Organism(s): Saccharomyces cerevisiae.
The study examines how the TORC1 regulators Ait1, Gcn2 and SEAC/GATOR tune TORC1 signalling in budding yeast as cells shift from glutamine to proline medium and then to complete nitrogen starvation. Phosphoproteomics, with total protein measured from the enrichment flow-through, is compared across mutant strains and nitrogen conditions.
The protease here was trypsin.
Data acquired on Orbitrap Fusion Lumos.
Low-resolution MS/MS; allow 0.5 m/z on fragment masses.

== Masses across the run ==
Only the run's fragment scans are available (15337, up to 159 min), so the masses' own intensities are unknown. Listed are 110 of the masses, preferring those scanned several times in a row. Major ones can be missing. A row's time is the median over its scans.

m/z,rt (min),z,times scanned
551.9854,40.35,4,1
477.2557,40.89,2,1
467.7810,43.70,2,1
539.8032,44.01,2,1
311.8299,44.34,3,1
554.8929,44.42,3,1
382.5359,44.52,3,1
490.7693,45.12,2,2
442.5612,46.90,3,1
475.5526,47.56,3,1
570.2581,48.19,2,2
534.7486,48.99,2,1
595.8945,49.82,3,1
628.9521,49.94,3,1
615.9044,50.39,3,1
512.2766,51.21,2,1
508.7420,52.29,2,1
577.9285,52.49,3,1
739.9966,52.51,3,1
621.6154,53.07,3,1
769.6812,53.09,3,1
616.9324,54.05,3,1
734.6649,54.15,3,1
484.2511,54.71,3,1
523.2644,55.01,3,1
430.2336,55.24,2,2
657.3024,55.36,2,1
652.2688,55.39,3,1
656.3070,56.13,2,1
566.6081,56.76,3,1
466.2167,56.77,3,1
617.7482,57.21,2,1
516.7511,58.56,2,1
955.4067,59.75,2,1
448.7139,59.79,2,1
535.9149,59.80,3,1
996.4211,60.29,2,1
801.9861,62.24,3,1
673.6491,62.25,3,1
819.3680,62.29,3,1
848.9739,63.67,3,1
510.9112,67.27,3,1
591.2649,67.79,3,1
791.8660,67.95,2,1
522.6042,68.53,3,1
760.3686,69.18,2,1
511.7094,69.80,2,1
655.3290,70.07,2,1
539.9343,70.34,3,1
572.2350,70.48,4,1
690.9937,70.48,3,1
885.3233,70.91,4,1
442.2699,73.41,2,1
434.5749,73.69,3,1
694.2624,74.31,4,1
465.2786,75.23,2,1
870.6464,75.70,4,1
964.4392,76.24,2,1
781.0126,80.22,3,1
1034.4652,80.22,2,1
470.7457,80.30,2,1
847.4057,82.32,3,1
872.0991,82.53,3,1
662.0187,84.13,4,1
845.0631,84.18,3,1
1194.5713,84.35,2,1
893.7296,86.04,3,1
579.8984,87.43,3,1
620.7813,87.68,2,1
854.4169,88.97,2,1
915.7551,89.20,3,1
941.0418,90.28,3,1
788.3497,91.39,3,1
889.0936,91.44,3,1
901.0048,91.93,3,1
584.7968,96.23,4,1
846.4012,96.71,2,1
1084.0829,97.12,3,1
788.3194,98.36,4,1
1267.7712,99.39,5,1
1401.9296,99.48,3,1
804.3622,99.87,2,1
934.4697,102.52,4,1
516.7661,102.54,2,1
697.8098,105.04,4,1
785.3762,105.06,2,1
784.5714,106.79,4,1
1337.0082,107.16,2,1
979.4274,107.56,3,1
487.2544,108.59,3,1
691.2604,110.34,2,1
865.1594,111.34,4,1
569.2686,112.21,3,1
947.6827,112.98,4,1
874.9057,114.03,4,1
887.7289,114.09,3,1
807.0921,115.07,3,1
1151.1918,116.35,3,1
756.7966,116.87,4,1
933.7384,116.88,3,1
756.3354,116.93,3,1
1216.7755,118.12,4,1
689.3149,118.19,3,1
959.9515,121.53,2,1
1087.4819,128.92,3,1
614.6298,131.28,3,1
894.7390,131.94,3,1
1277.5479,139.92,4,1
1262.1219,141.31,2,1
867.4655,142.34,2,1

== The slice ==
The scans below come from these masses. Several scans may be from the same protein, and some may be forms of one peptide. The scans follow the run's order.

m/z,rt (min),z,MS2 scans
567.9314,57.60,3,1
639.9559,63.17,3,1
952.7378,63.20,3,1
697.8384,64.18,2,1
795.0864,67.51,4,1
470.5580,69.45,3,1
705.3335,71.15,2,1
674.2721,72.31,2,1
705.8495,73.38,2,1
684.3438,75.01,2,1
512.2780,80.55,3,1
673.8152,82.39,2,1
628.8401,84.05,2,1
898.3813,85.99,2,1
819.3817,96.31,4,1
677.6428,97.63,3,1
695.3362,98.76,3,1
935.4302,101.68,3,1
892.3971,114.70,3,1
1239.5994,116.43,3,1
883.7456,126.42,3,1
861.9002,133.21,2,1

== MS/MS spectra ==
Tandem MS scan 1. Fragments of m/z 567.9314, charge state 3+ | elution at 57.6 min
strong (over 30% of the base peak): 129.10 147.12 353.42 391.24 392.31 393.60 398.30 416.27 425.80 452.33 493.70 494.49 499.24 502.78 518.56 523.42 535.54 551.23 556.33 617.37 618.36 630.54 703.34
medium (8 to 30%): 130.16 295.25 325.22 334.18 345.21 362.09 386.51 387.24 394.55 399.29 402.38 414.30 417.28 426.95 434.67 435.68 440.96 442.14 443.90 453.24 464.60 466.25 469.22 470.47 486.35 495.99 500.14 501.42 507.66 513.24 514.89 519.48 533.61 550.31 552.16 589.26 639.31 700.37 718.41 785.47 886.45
Matches:
1. RYAPETTSFHS[Phospho]PTK (prob. 95%)
From: ATP-dependent DNA helicase SRS2 (SRS2, P12954)
Fragment ions: 129.10: a1 or y1-H2O; 147.12: y1; 325.22: y5^2; 345.21: y3; 391.24: b3; 392.31: b3 M+1; 414.30: y4-H3PO4; 442.14: y7^2; 443.90: y8-H3PO4^2; 494.49: y9-H3PO4^2; 535.54: precursor-H3PO4^3; 551.23: y5-H3PO4; 552.16: y5-H3PO4 M+1; 617.37: b5; 618.36: b5 M+1; 630.54: b11-H3PO4^2; 700.37: b6-H2O; 718.41: b6; 785.47: y7-H3PO4; 886.45: y8-H3PO4

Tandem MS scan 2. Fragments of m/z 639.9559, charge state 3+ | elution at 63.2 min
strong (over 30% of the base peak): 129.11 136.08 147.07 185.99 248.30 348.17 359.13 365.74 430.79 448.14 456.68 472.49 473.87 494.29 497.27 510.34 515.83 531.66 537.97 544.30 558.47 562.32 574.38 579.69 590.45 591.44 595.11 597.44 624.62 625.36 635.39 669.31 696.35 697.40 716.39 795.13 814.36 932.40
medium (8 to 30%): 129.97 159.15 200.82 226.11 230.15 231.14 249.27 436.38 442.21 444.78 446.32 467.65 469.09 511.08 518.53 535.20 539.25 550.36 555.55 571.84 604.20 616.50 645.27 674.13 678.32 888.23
Matches:
1. KS[Phospho]SYSQPQHVAMMTSR (prob. 45%)
2. KSS[Phospho]YSQPQHVAMMTSR (prob. 35%)
3. KSSYS[Phospho]QPQHVAMMTSR (prob. 20%)
The doubt is over which residue is modified.
From: Protein PAM1 (PAM1, P37304)
Fragment ions (first sequence): 136.08: immonium Y; 444.78: b8-H3PO4^2; 494.29: y4; 535.20: b5-H3PO4; 562.32: b9^2; 579.69: y10^2; 625.36: y5; 696.35: y6; 697.40: y6 M+1; 932.40: y8

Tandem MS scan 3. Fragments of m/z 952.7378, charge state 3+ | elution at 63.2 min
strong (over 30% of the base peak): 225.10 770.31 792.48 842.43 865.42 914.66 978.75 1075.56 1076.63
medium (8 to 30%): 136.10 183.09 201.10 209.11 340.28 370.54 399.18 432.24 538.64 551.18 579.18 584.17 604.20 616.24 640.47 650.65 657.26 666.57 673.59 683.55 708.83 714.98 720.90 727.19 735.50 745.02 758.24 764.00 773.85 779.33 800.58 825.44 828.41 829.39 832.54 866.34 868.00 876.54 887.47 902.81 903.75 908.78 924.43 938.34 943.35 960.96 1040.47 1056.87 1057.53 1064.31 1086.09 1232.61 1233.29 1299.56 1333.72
Matches:
1. HSDS[Phospho]YSDNETNHTNVPISSTGGTNNK (prob. 45%)
2. HSDSYS[Phospho]DNETNHTNVPISSTGGTNNK (prob. 25%)
3. HSDSYSDNET[Phospho]NHTNVPISSTGGTNNK (prob. 10%)
4. HSDSYSDNETNHT[Phospho]NVPISSTGGTNNK (prob. 5%)
The doubt is over which residue is modified.
From: Transposon Ty1-GR3 Gag-Pol polyprotein (TY1B-GR3, Q12316) (or a close relative)
Fragment ions (first sequence): 136.10: immonium Y; 225.10: b2; 340.28: b3; 764.00: y15^2; 865.42: y9; 866.34: y9 M+1; 978.75: y10; 1057.53: y11-H2O; 1075.56: y11; 1076.63: y11 M+1; 1232.61: b23-H2O^2 or b11-H3PO4

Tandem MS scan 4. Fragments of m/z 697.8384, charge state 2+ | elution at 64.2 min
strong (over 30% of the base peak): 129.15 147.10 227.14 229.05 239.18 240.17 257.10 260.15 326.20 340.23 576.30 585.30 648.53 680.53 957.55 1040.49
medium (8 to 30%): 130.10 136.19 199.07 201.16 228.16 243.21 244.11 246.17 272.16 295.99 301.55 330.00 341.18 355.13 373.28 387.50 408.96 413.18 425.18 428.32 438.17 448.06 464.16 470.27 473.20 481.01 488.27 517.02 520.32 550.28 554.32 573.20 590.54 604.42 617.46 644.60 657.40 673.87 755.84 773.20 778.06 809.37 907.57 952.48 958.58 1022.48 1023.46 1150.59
Matches:
1. KQT[Phospho]PENEDLLK (prob. 99%)
From: Myosin-like protein (MLP1, A7A054)
Fragment ions: 129.15: y1-H2O; 147.10: y1; 229.05: a2; 239.18: b2-H2O; 240.17: b2-NH3; 243.21: y2-NH3; 257.10: b2; 260.15: y2; 340.23: b3-H3PO4; 373.28: y3; 438.17: b3; 470.27: y4-H2O or y8-H2O^2; 488.27: y4; 617.46: y5; 648.53: precursor-H3PO4^2; 809.37: b7-H3PO4; 957.55: y8; 958.58: y8 M+1; 1022.48: b8; 1023.46: b8 M+1; 1040.49: y9-H3PO4; 1150.59: b10-H3PO4

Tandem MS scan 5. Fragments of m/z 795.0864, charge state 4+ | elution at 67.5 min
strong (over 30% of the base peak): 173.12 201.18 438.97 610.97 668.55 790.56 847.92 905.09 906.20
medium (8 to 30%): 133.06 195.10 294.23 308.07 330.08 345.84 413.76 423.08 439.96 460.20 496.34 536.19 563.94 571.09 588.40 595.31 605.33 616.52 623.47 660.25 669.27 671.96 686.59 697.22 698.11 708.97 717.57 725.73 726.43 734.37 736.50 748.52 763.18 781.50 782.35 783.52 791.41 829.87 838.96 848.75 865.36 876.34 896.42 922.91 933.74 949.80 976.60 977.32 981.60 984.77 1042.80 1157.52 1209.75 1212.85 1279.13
Matches:
1. SLEVGHIETQDC[Carbamidomethyl]NDEDDNDDGERTNSGR (prob. 99%)
From: Ubiquitin carboxyl-terminal hydrolase 12 (UBP12, P39538)
Fragment ions: 173.12: a2; 201.18: b2; 330.08: b3; 345.84: y6^2; 438.97: y8^2; 496.34: y9^2; 595.31: a6; 605.33: b6-H2O or b11^2; 610.97: y11^2; 623.47: b6; 668.55: y12^2; 736.50: b7; 847.92: y15^2; 865.36: b8; 876.34: y8; 905.09: y16^2; 984.77: y17^2; 1042.80: y18^2; 1209.75: b11

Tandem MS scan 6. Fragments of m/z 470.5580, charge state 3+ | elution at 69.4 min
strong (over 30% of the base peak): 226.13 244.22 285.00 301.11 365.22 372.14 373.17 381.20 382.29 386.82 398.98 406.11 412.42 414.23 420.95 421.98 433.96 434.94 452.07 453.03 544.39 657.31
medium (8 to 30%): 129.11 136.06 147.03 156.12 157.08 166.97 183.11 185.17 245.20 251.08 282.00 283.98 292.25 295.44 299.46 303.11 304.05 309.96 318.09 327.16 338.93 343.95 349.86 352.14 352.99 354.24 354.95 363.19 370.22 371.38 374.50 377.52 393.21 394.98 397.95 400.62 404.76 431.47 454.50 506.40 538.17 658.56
Matches:
1. SNTS[Phospho]PSVLYHPK (prob. 65%)
2. S[Phospho]NTSPSVLYHPK (prob. 20%)
3. SNT[Phospho]SPSVLYHPK (prob. 10%)
The doubt is over which residue is modified.
From: Protein NIS1 (NIS1, P53939)
Fragment ions (first sequence): 129.11: y1-H2O; 136.06: immonium Y; 147.03: y1; 226.13: y2-H2O; 244.22: y2; 303.11: b3; 363.19: y3-H2O; 372.14: b4-H3PO4; 381.20: y3; 433.96: b8^2; 544.39: y4; 657.31: y5

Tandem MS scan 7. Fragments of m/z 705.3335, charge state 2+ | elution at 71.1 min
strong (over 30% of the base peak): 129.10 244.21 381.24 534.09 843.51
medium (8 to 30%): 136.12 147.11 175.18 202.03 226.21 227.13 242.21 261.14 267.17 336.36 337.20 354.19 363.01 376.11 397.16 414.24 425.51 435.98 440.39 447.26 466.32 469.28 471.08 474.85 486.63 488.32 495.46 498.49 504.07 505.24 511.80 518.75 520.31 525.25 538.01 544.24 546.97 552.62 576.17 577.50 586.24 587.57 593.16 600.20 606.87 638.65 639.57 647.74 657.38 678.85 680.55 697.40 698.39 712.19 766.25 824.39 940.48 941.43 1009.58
Matches:
1. SNTS[Phospho]PSVLYHPK (prob. 95%)
From: Protein NIS1 (NIS1, P53939)
Fragment ions: 129.10: y1-H2O; 136.12: immonium Y; 147.11: y1; 202.03: b2; 244.21: y2; 381.24: y3; 469.28: b5-H3PO4; 544.24: y4; 657.38: y5; 843.51: y7; 940.48: y8; 941.43: y8 M+1; 1009.58: y9-H3PO4

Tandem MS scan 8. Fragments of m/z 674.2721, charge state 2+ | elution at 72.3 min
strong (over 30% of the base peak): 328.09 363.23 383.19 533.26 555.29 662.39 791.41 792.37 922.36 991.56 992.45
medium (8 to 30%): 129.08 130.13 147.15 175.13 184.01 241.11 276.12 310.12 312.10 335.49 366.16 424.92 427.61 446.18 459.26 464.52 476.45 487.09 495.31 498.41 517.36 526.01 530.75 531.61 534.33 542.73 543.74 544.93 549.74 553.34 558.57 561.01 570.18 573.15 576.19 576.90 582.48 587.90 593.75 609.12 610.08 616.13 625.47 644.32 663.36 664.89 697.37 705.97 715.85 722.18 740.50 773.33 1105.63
Matches:
1. GSNS[Phospho]MEEGLSTR (prob. 95%)
From: Vacuolar membrane protease (PFF1, P38244) (or a close relative)
Fragment ions: 175.13: y1; 241.11: b3-H2O; 276.12: y2; 328.09: b4-H3PO4; 363.23: y3; 459.26: b5-H3PO4 or y4-NH3; 533.26: y5; 534.33: y5 M+1; 625.47: precursor-H3PO4^2; 644.32: y6-H2O; 662.39: y6; 663.36: y6 M+1; 791.41: y7; 792.37: y7 M+1; 922.36: y8; 991.56: y9-H3PO4

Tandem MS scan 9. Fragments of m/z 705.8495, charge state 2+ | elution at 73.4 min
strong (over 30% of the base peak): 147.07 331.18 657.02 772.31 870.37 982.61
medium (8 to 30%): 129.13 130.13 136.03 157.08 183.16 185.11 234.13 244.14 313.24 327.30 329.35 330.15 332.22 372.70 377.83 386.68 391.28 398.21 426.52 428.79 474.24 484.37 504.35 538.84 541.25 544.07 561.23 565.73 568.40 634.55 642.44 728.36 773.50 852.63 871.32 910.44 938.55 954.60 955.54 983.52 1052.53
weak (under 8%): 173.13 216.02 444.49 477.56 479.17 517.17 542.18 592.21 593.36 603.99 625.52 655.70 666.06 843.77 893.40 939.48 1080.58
Matches:
1. RATS[Phospho]YPNPLPSK (prob. 90%)
2. RAT[Phospho]SYPNPLPSK (prob. 10%)
The doubt is over which residue is modified.
From: Probable serine/threonine-protein kinase KKQ8 (KKQ8, P36004)
Fragment ions (first sequence): 129.13: a1 or y1-H2O; 136.03: immonium Y; 147.07: y1; 216.02: y2-H2O; 234.13: y2; 313.24: y3-H2O; 329.35: b3; 331.18: y3; 386.68: b7-H3PO4^2; 398.21: b4-H3PO4; 444.49: y4; 479.17: b4-NH3; 484.37: b8^2; 541.25: y5; 561.23: b5-H3PO4; 592.21: y10^2; 657.02: precursor-H3PO4^2; 772.31: b7-H3PO4; 773.50: b7-H3PO4 M+1; 870.37: b7; 871.32: b7 M+1; 982.61: b9-H3PO4; 983.52: b9-H3PO4 M+1; 1080.58: b9

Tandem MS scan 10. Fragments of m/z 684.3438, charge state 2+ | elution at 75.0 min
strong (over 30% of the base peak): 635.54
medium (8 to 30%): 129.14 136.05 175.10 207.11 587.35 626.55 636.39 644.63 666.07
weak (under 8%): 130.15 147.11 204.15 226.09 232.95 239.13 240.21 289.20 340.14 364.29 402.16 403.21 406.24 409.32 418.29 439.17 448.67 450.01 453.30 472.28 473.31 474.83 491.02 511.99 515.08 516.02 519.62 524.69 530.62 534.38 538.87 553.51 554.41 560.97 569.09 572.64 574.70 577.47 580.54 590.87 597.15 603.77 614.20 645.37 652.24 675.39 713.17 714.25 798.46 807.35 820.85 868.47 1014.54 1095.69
Matches:
1. VRTDDS[Phospho]VLLNR (prob. 99%)
From: Nucleoporin NDC1 (NDC1, P32500)
Fragment ions: 175.10: y1; 239.13: b2-NH3; 289.20: y2; 340.14: b3-NH3; 402.16: y3; 472.28: b4; 587.35: b5; 635.54: precursor-H3PO4^2; 798.46: y7-H3PO4; 868.47: b8-H3PO4; 1014.54: y9-H3PO4; 1095.69: b10-H3PO4

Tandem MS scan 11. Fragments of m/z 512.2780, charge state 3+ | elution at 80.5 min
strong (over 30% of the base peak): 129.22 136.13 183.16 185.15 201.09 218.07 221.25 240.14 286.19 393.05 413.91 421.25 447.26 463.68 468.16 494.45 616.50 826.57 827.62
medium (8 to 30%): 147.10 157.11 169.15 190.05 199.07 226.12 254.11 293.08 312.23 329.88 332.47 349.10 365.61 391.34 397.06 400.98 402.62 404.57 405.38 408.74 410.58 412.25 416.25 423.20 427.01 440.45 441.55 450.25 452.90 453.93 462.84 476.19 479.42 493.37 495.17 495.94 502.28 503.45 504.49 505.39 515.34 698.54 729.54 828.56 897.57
Matches:
1. GC[Carbamidomethyl]YEQAPLTVLRK (prob. 99%)
From: Argininosuccinate synthase (ARG1, P22768)
Fragment ions: 136.13: immonium Y; 147.10: y1; 190.05: a2; 218.07: b2; 365.61: y6^2; 413.91: y7^2; 416.25: y3; 515.34: y4; 616.50: y5; 729.54: y6; 826.57: y7; 827.62: y7 M+1; 897.57: y8

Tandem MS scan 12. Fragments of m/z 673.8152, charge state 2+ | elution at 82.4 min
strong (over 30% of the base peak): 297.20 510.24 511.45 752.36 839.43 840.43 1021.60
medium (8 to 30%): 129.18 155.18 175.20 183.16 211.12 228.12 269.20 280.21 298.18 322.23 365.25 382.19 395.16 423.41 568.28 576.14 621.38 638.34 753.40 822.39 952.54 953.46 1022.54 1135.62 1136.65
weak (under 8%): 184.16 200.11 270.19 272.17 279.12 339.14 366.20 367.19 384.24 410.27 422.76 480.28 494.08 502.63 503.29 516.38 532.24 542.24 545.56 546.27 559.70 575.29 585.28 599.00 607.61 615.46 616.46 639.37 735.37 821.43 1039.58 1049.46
Matches:
1. LNS[Phospho]LSNQSTFR (prob. 99%)
From: Protein PAM1 (PAM1, P37304)
Fragment ions: 175.20: y1; 200.11: a2; 211.12: b2-NH3; 228.12: b2; 297.20: b3-H3PO4; 322.23: y2; 395.16: b3; 410.27: b4-H3PO4; 423.41: y3; 480.28: a4; 510.24: y4; 511.45: y9-H3PO4^2; 568.28: y10-H3PO4^2; 621.38: y5-NH3; 638.34: y5; 639.37: y5 M+1; 735.37: y6-NH3; 752.36: y6; 753.40: y6 M+1; 821.43: y7-H2O; 822.39: y7-NH3; 839.43: y7; 840.43: y7 M+1; 952.54: y8; 953.46: y8 M+1; 1021.60: y9-H3PO4; 1022.54: y9-H3PO4 M+1; 1135.62: y10-H3PO4; 1136.65: y10-H3PO4 M+1

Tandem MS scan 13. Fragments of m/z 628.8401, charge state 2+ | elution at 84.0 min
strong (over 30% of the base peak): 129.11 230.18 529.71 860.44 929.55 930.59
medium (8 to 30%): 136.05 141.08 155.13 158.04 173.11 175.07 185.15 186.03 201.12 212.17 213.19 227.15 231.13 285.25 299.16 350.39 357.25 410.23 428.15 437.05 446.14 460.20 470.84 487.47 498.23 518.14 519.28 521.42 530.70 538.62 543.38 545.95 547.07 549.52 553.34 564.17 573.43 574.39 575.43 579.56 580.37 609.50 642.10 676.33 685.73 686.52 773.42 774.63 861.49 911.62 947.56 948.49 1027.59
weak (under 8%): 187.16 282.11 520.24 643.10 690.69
Matches:
1. TKS[Phospho]SSILTLAR (prob. 95%)
From: Conserved oligomeric Golgi complex subunit 3 (COG3, P40094)
Fragment ions: 158.04: y1-NH3; 175.07: y1; 212.17: b2-H2O; 230.18: b2; 299.16: b3-H3PO4; 350.39: b7-H3PO4^2; 460.20: y4; 529.71: y10-H3PO4^2; 573.43: y5; 574.39: y5 M+1; 773.42: y7; 860.44: y8; 861.49: y8 M+1; 929.55: y9-H3PO4; 930.59: y9-H3PO4 M+1; 1027.59: y9

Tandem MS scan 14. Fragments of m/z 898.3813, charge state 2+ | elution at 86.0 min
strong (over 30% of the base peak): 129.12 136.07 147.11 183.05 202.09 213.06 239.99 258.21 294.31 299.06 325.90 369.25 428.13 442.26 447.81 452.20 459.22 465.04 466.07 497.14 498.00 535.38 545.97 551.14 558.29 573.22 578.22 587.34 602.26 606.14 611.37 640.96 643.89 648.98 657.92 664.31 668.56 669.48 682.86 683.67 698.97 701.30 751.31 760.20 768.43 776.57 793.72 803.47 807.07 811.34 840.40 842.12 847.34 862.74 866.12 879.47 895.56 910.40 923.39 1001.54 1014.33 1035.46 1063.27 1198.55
Matches:
1. S[Phospho]NDSNYGVTNISTTDK (prob. 45%)
2. SNDS[Phospho]NYGVTNISTTDK (prob. 40%)
3. anything else (prob. 15%)
The doubt is over which residue is modified.
From: Regulator of Ty1 transposition protein 103 (RTT103, Q05543)
Fragment ions (first sequence): 129.12: y1-H2O; 136.07: immonium Y; 147.11: y1; 299.06: b3-H3PO4; 466.07: b4-H2O; 551.14: y5; 664.31: y6; 879.47: y8; 1035.46: y10; 1198.55: y11

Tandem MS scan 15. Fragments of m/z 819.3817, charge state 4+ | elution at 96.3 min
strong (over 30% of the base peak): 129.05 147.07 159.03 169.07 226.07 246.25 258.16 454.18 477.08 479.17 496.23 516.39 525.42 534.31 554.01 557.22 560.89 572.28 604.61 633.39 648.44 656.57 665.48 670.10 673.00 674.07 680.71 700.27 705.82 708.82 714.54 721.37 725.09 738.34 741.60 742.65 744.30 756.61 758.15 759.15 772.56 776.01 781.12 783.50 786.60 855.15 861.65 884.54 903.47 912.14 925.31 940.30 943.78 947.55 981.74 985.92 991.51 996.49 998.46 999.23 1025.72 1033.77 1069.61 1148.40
Matches:
1. LGT[Phospho]PSEDTVSAAATANNISTMGDESRKEDVK (prob. 40%)
2. LGTPSEDTVS[Phospho]AAATANNISTMGDESRKEDVK (prob. 20%)
3. LGTPS[Phospho]EDTVSAAATANNISTMGDESRKEDVK (prob. 20%)
4. LGTPSEDT[Phospho]VSAAATANNISTMGDESRKEDVK (prob. 10%)
The doubt is over which residue is modified.
From: Protein PAM1 (PAM1, P37304)
Fragment ions (first sequence): 147.07: y1; 246.25: y2; 855.15: y15^2; 861.65: y7; 912.14: y16^2; 947.55: y17^2; 991.51: b20^2; 998.46: y18^2; 1033.77: y19^2; 1148.40: y22^2

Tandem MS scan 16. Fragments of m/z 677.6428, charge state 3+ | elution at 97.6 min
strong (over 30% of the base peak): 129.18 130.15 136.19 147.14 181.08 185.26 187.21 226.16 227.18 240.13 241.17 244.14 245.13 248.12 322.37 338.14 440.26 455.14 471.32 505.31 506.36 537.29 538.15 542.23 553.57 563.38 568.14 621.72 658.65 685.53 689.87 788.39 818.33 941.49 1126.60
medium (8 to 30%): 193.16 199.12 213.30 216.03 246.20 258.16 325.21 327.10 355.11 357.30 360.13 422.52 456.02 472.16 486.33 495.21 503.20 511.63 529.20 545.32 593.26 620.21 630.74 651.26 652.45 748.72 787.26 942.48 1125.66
Matches:
1. ENEYGTLDS[Phospho]PGHLYQVK at M+1 (prob. 98%)
From: Serine palmitoyltransferase 2 (LCB2, P40970)
Fragment ions: 129.18: y1-H2O; 136.19: immonium Y; 147.14: y1; 216.03: a2; 244.14: b2; 355.11: b3-H2O; 357.30: y3-NH3; 471.32: y8^2; 537.29: y4; 545.32: b9^2; 553.57: y14^3; 593.26: b5; 787.26: y6; 941.49: y8; 1125.66: y10-H3PO4

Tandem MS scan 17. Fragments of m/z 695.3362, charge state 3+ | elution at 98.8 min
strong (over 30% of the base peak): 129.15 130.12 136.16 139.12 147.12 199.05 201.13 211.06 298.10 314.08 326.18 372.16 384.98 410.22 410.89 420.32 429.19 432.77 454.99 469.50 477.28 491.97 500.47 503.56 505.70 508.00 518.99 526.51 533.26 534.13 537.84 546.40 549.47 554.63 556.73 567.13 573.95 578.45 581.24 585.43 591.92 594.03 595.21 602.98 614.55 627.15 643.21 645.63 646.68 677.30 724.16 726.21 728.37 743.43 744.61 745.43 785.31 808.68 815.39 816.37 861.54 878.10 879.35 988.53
Matches:
1. KIEENSNS[Phospho]PFNPLLSGEK at M+1 (prob. 85%)
2. anything else (prob. 15%)
From: Myosin-like protein (MLP1, A7A054)
Fragment ions: 147.12: y1; 420.32: y4; 500.47: b4; 533.26: y5; 646.68: y6; 743.43: y7; 744.61: y7 M+1; 815.39: b7

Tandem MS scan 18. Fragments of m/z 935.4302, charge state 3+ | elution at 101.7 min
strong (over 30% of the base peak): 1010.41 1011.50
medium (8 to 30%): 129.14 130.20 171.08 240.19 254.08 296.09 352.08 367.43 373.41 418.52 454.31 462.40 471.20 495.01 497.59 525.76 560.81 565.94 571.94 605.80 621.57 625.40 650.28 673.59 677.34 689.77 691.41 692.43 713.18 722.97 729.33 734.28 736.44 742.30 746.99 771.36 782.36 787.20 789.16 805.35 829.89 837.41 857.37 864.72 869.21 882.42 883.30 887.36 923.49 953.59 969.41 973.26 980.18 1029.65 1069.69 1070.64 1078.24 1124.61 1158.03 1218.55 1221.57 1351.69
Matches:
1. LGT[Phospho]PSEDTVSAAATANNISTMGDESRK at M+1 (prob. 60%)
2. LGTPS[Phospho]EDTVSAAATANNISTMGDESRK at M+1 (prob. 5%)
3. LGTPSEDTVSAAAT[Phospho]ANNISTMGDESRK at M+1 (prob. 5%)
4. anything else (prob. 30%)
The doubt is over which residue is modified.
From: Protein PAM1 (PAM1, P37304), if the peptide is right
Fragment ions (first sequence): 129.14: y1-H2O; 171.08: b2; 352.08: b3; 462.40: y8^2; 691.41: y6; 869.21: y17^2; 882.42: b9-H3PO4; 923.49: y8; 969.41: b10-H3PO4; 1010.41: y9; 1011.50: y9 M+1; 1351.69: y12

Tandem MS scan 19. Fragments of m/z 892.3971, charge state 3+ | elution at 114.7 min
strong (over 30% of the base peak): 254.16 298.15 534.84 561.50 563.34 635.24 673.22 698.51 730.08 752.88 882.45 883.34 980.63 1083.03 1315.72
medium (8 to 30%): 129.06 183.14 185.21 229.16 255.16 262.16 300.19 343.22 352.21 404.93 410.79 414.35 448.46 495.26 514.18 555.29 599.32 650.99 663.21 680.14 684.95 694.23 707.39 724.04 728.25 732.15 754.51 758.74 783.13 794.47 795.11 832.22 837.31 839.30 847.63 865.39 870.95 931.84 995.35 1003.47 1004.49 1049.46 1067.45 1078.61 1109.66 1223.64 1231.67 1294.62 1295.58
Matches:
1. LGT[Phospho]PSEDTVSAAATANNISTMGDESR (prob. 60%)
2. LGTPSEDTVS[Phospho]AAATANNISTMGDESR (prob. 15%)
3. LGTPSEDT[Phospho]VSAAATANNISTMGDESR (prob. 10%)
4. LGTPS[Phospho]EDTVSAAATANNISTMGDESR (prob. 5%)
The doubt is over which residue is modified.
From: Protein PAM1 (PAM1, P37304)
Fragment ions (first sequence): 262.16: y2; 352.21: b3; 555.29: y10^2; 563.34: y5; 694.23: y6; 698.51: y13^2; 865.39: y8-NH3; 882.45: y8; 883.34: y8 M+1; 980.63: b9; 1049.46: b10-H2O; 1067.45: b10; 1109.66: y10; 1223.64: y11; 1294.62: y12; 1295.58: y12 M+1

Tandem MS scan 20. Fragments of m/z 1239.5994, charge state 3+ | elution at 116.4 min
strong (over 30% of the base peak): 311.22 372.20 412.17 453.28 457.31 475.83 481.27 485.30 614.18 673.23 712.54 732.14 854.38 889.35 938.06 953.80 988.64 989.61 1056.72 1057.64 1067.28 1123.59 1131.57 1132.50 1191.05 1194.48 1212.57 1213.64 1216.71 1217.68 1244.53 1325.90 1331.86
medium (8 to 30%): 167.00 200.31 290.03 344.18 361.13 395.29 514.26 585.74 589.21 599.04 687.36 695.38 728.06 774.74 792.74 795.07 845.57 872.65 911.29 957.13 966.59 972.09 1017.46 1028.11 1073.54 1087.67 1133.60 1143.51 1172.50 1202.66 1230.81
Matches:
1. TNRIPSANYNISNQQSGFVNSISS[Phospho]PNLSNLENR at M+1 (prob. 25%)
2. TNRIPSANYNISNQQSGFVNS[Phospho]ISSPNLSNLENR at M+1 (prob. 25%)
3. TNRIPSANYNISNQQS[Phospho]GFVNSISSPNLSNLENR at M+1 (prob. 15%)
4. TNRIPSANYNISNQQSGFVNSIS[Phospho]SPNLSNLENR at M+1 (prob. 15%)
5. anything else (prob. 20%)
The doubt is over which residue is modified.
From: Protein PAM1 (PAM1, P37304)
Fragment ions (first sequence): 344.18: a3; 372.20: b3; 485.30: b4; 514.26: y4-NH3; 732.14: y6; 845.57: y7; 854.38: b8; 1017.46: b9; 1056.72: y9; 1057.64: y9 M+1; 1131.57: b10; 1212.57: y11-H3PO4; 1244.53: b11; 1331.86: b12

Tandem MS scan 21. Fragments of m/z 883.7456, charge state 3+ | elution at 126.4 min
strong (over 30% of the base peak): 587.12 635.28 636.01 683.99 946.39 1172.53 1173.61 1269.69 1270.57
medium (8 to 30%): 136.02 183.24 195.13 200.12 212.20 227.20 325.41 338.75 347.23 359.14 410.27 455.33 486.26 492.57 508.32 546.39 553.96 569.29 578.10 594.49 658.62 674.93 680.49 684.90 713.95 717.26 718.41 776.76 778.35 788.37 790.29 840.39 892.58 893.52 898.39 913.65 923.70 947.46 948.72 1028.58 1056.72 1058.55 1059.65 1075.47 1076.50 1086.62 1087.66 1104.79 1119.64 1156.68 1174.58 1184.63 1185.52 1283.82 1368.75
Matches:
1. LGT[Phospho]RPSS[Phospho]LFYPPPEGTAPYQGPR at M+1 (prob. 50%)
2. LGT[Phospho]RPS[Phospho]SLFYPPPEGTAPYQGPR at M+1 (prob. 15%)
3. LGTRPS[Phospho]S[Phospho]LFYPPPEGTAPYQGPR at M+1 (prob. 15%)
4. LGT[Phospho]RPSSLFY[Phospho]PPPEGTAPYQGPR at M+1 (prob. 10%)
The doubt is over which residue is modified.
From: Bud site selection protein 9 (BUD9, P53226)
Fragment ions (first sequence): 136.02: immonium Y; 359.14: y6^2; 410.27: b4-H3PO4; 508.32: b4; 587.12: y11^2; 635.28: y12^2; 674.93: y13-H2O^2; 683.99: y13^2; 717.26: y6; 718.41: y6 M+1; 778.35: b13-H2O^2; 788.37: y7; 946.39: y9; 947.46: y9 M+1; 1075.47: y10; 1076.50: y10 M+1; 1172.53: y11; 1173.61: y11 M+1; 1269.69: y12; 1270.57: y12 M+1

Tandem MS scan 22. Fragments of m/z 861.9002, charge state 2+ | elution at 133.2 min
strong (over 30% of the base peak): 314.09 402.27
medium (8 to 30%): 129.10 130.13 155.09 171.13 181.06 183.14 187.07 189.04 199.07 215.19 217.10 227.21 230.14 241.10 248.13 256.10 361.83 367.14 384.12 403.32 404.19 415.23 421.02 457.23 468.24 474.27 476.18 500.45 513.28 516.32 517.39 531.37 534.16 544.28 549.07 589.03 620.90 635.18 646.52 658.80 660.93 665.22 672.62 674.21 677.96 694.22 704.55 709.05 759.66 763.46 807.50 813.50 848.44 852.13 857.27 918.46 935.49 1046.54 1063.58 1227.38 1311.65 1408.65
Matches:
1. S[Phospho]FPTFQQLYEPGTK (prob. 99%)
From: Mitochondrial division protein 1 (MDV1, P47025)
Fragment ions: 129.10: y1-H2O; 217.10: b2-H3PO4; 230.14: y2-H2O; 248.13: y2; 314.09: b3-H3PO4; 384.12: a3; 402.27: y4; 403.32: y4 M+1; 415.23: b4-H3PO4; 468.24: y8^2; 513.28: y5-H2O or b4; 531.37: y5; 694.22: y6; 807.50: y7; 918.46: y8-NH3; 935.49: y8; 1046.54: y9-NH3; 1063.58: y9; 1311.65: y11; 1408.65: y12

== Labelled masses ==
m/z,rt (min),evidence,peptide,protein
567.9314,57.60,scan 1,RYAPETTSFHS[Phospho]PTK,SRS2
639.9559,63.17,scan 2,KS[Phospho]SYSQPQHVAMMTSR (site uncertain),PAM1
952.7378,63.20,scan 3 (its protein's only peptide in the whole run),HSDS[Phospho]YSDNETNHTNVPISSTGGTNNK (site uncertain),TY1B-GR3 (or a close relative) (rests on one peptide)
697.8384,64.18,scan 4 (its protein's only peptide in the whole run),KQT[Phospho]PENEDLLK,MLP1 (rests on one peptide)
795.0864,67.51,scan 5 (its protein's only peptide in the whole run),SLEVGHIETQDC[Carbamidomethyl]NDEDDNDDGERTNSGR,UBP12 (rests on one peptide)
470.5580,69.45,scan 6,SNTS[Phospho]PSVLYHPK (site uncertain),NIS1
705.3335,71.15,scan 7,SNTS[Phospho]PSVLYHPK,NIS1
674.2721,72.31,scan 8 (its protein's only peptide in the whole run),GSNS[Phospho]MEEGLSTR,PFF1 (or a close relative) (rests on one peptide)
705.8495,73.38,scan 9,RATS[Phospho]YPNPLPSK (site uncertain),KKQ8
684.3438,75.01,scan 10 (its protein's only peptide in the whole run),VRTDDS[Phospho]VLLNR,NDC1 (rests on one peptide)
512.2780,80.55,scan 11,GC[Carbamidomethyl]YEQAPLTVLRK,ARG1
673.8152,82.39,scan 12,LNS[Phospho]LSNQSTFR,PAM1
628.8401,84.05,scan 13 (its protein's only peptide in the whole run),TKS[Phospho]SSILTLAR,COG3 (rests on one peptide)
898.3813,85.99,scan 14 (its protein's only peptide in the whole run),S[Phospho]NDSNYGVTNISTTDK (site uncertain),RTT103 (rests on one peptide)
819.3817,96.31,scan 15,LGT[Phospho]PSEDTVSAAATANNISTMGDESRKEDVK (site uncertain),PAM1
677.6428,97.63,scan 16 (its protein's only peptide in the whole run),ENEYGTLDS[Phospho]PGHLYQVK at M+1,LCB2 (rests on one peptide)
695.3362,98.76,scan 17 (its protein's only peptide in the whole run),KIEENSNS[Phospho]PFNPLLSGEK at M+1,MLP1 (rests on one peptide)
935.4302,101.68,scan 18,LGT[Phospho]PSEDTVSAAATANNISTMGDESRK at M+1 (uncertain),"PAM1, if the peptide is right"
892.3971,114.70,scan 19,LGT[Phospho]PSEDTVSAAATANNISTMGDESR (site uncertain),PAM1
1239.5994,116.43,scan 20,TNRIPSANYNISNQQSGFVNSISS[Phospho]PNLSNLENR at M+1 (site uncertain),PAM1
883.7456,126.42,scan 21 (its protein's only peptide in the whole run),LGT[Phospho]RPSS[Phospho]LFYPPPEGTAPYQGPR at M+1 (site uncertain),BUD9 (rests on one peptide)
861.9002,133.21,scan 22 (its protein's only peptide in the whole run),S[Phospho]FPTFQQLYEPGTK,MDV1 (rests on one peptide)

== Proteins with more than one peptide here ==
- Scans 2, 12, 15, 19 and 20: 5 peptides of Protein PAM1 (PAM1, P37304). These scans cover residues 551-566, 657-667, 689-721 and 785-815 of its 830 residues. Scan 18 may belong here too.
- Scans 4 and 17: 2 peptides of Myosin-like protein (MLP1, A7A054). These scans cover residues 335-345 and 1696-1713 of its 1875 residues.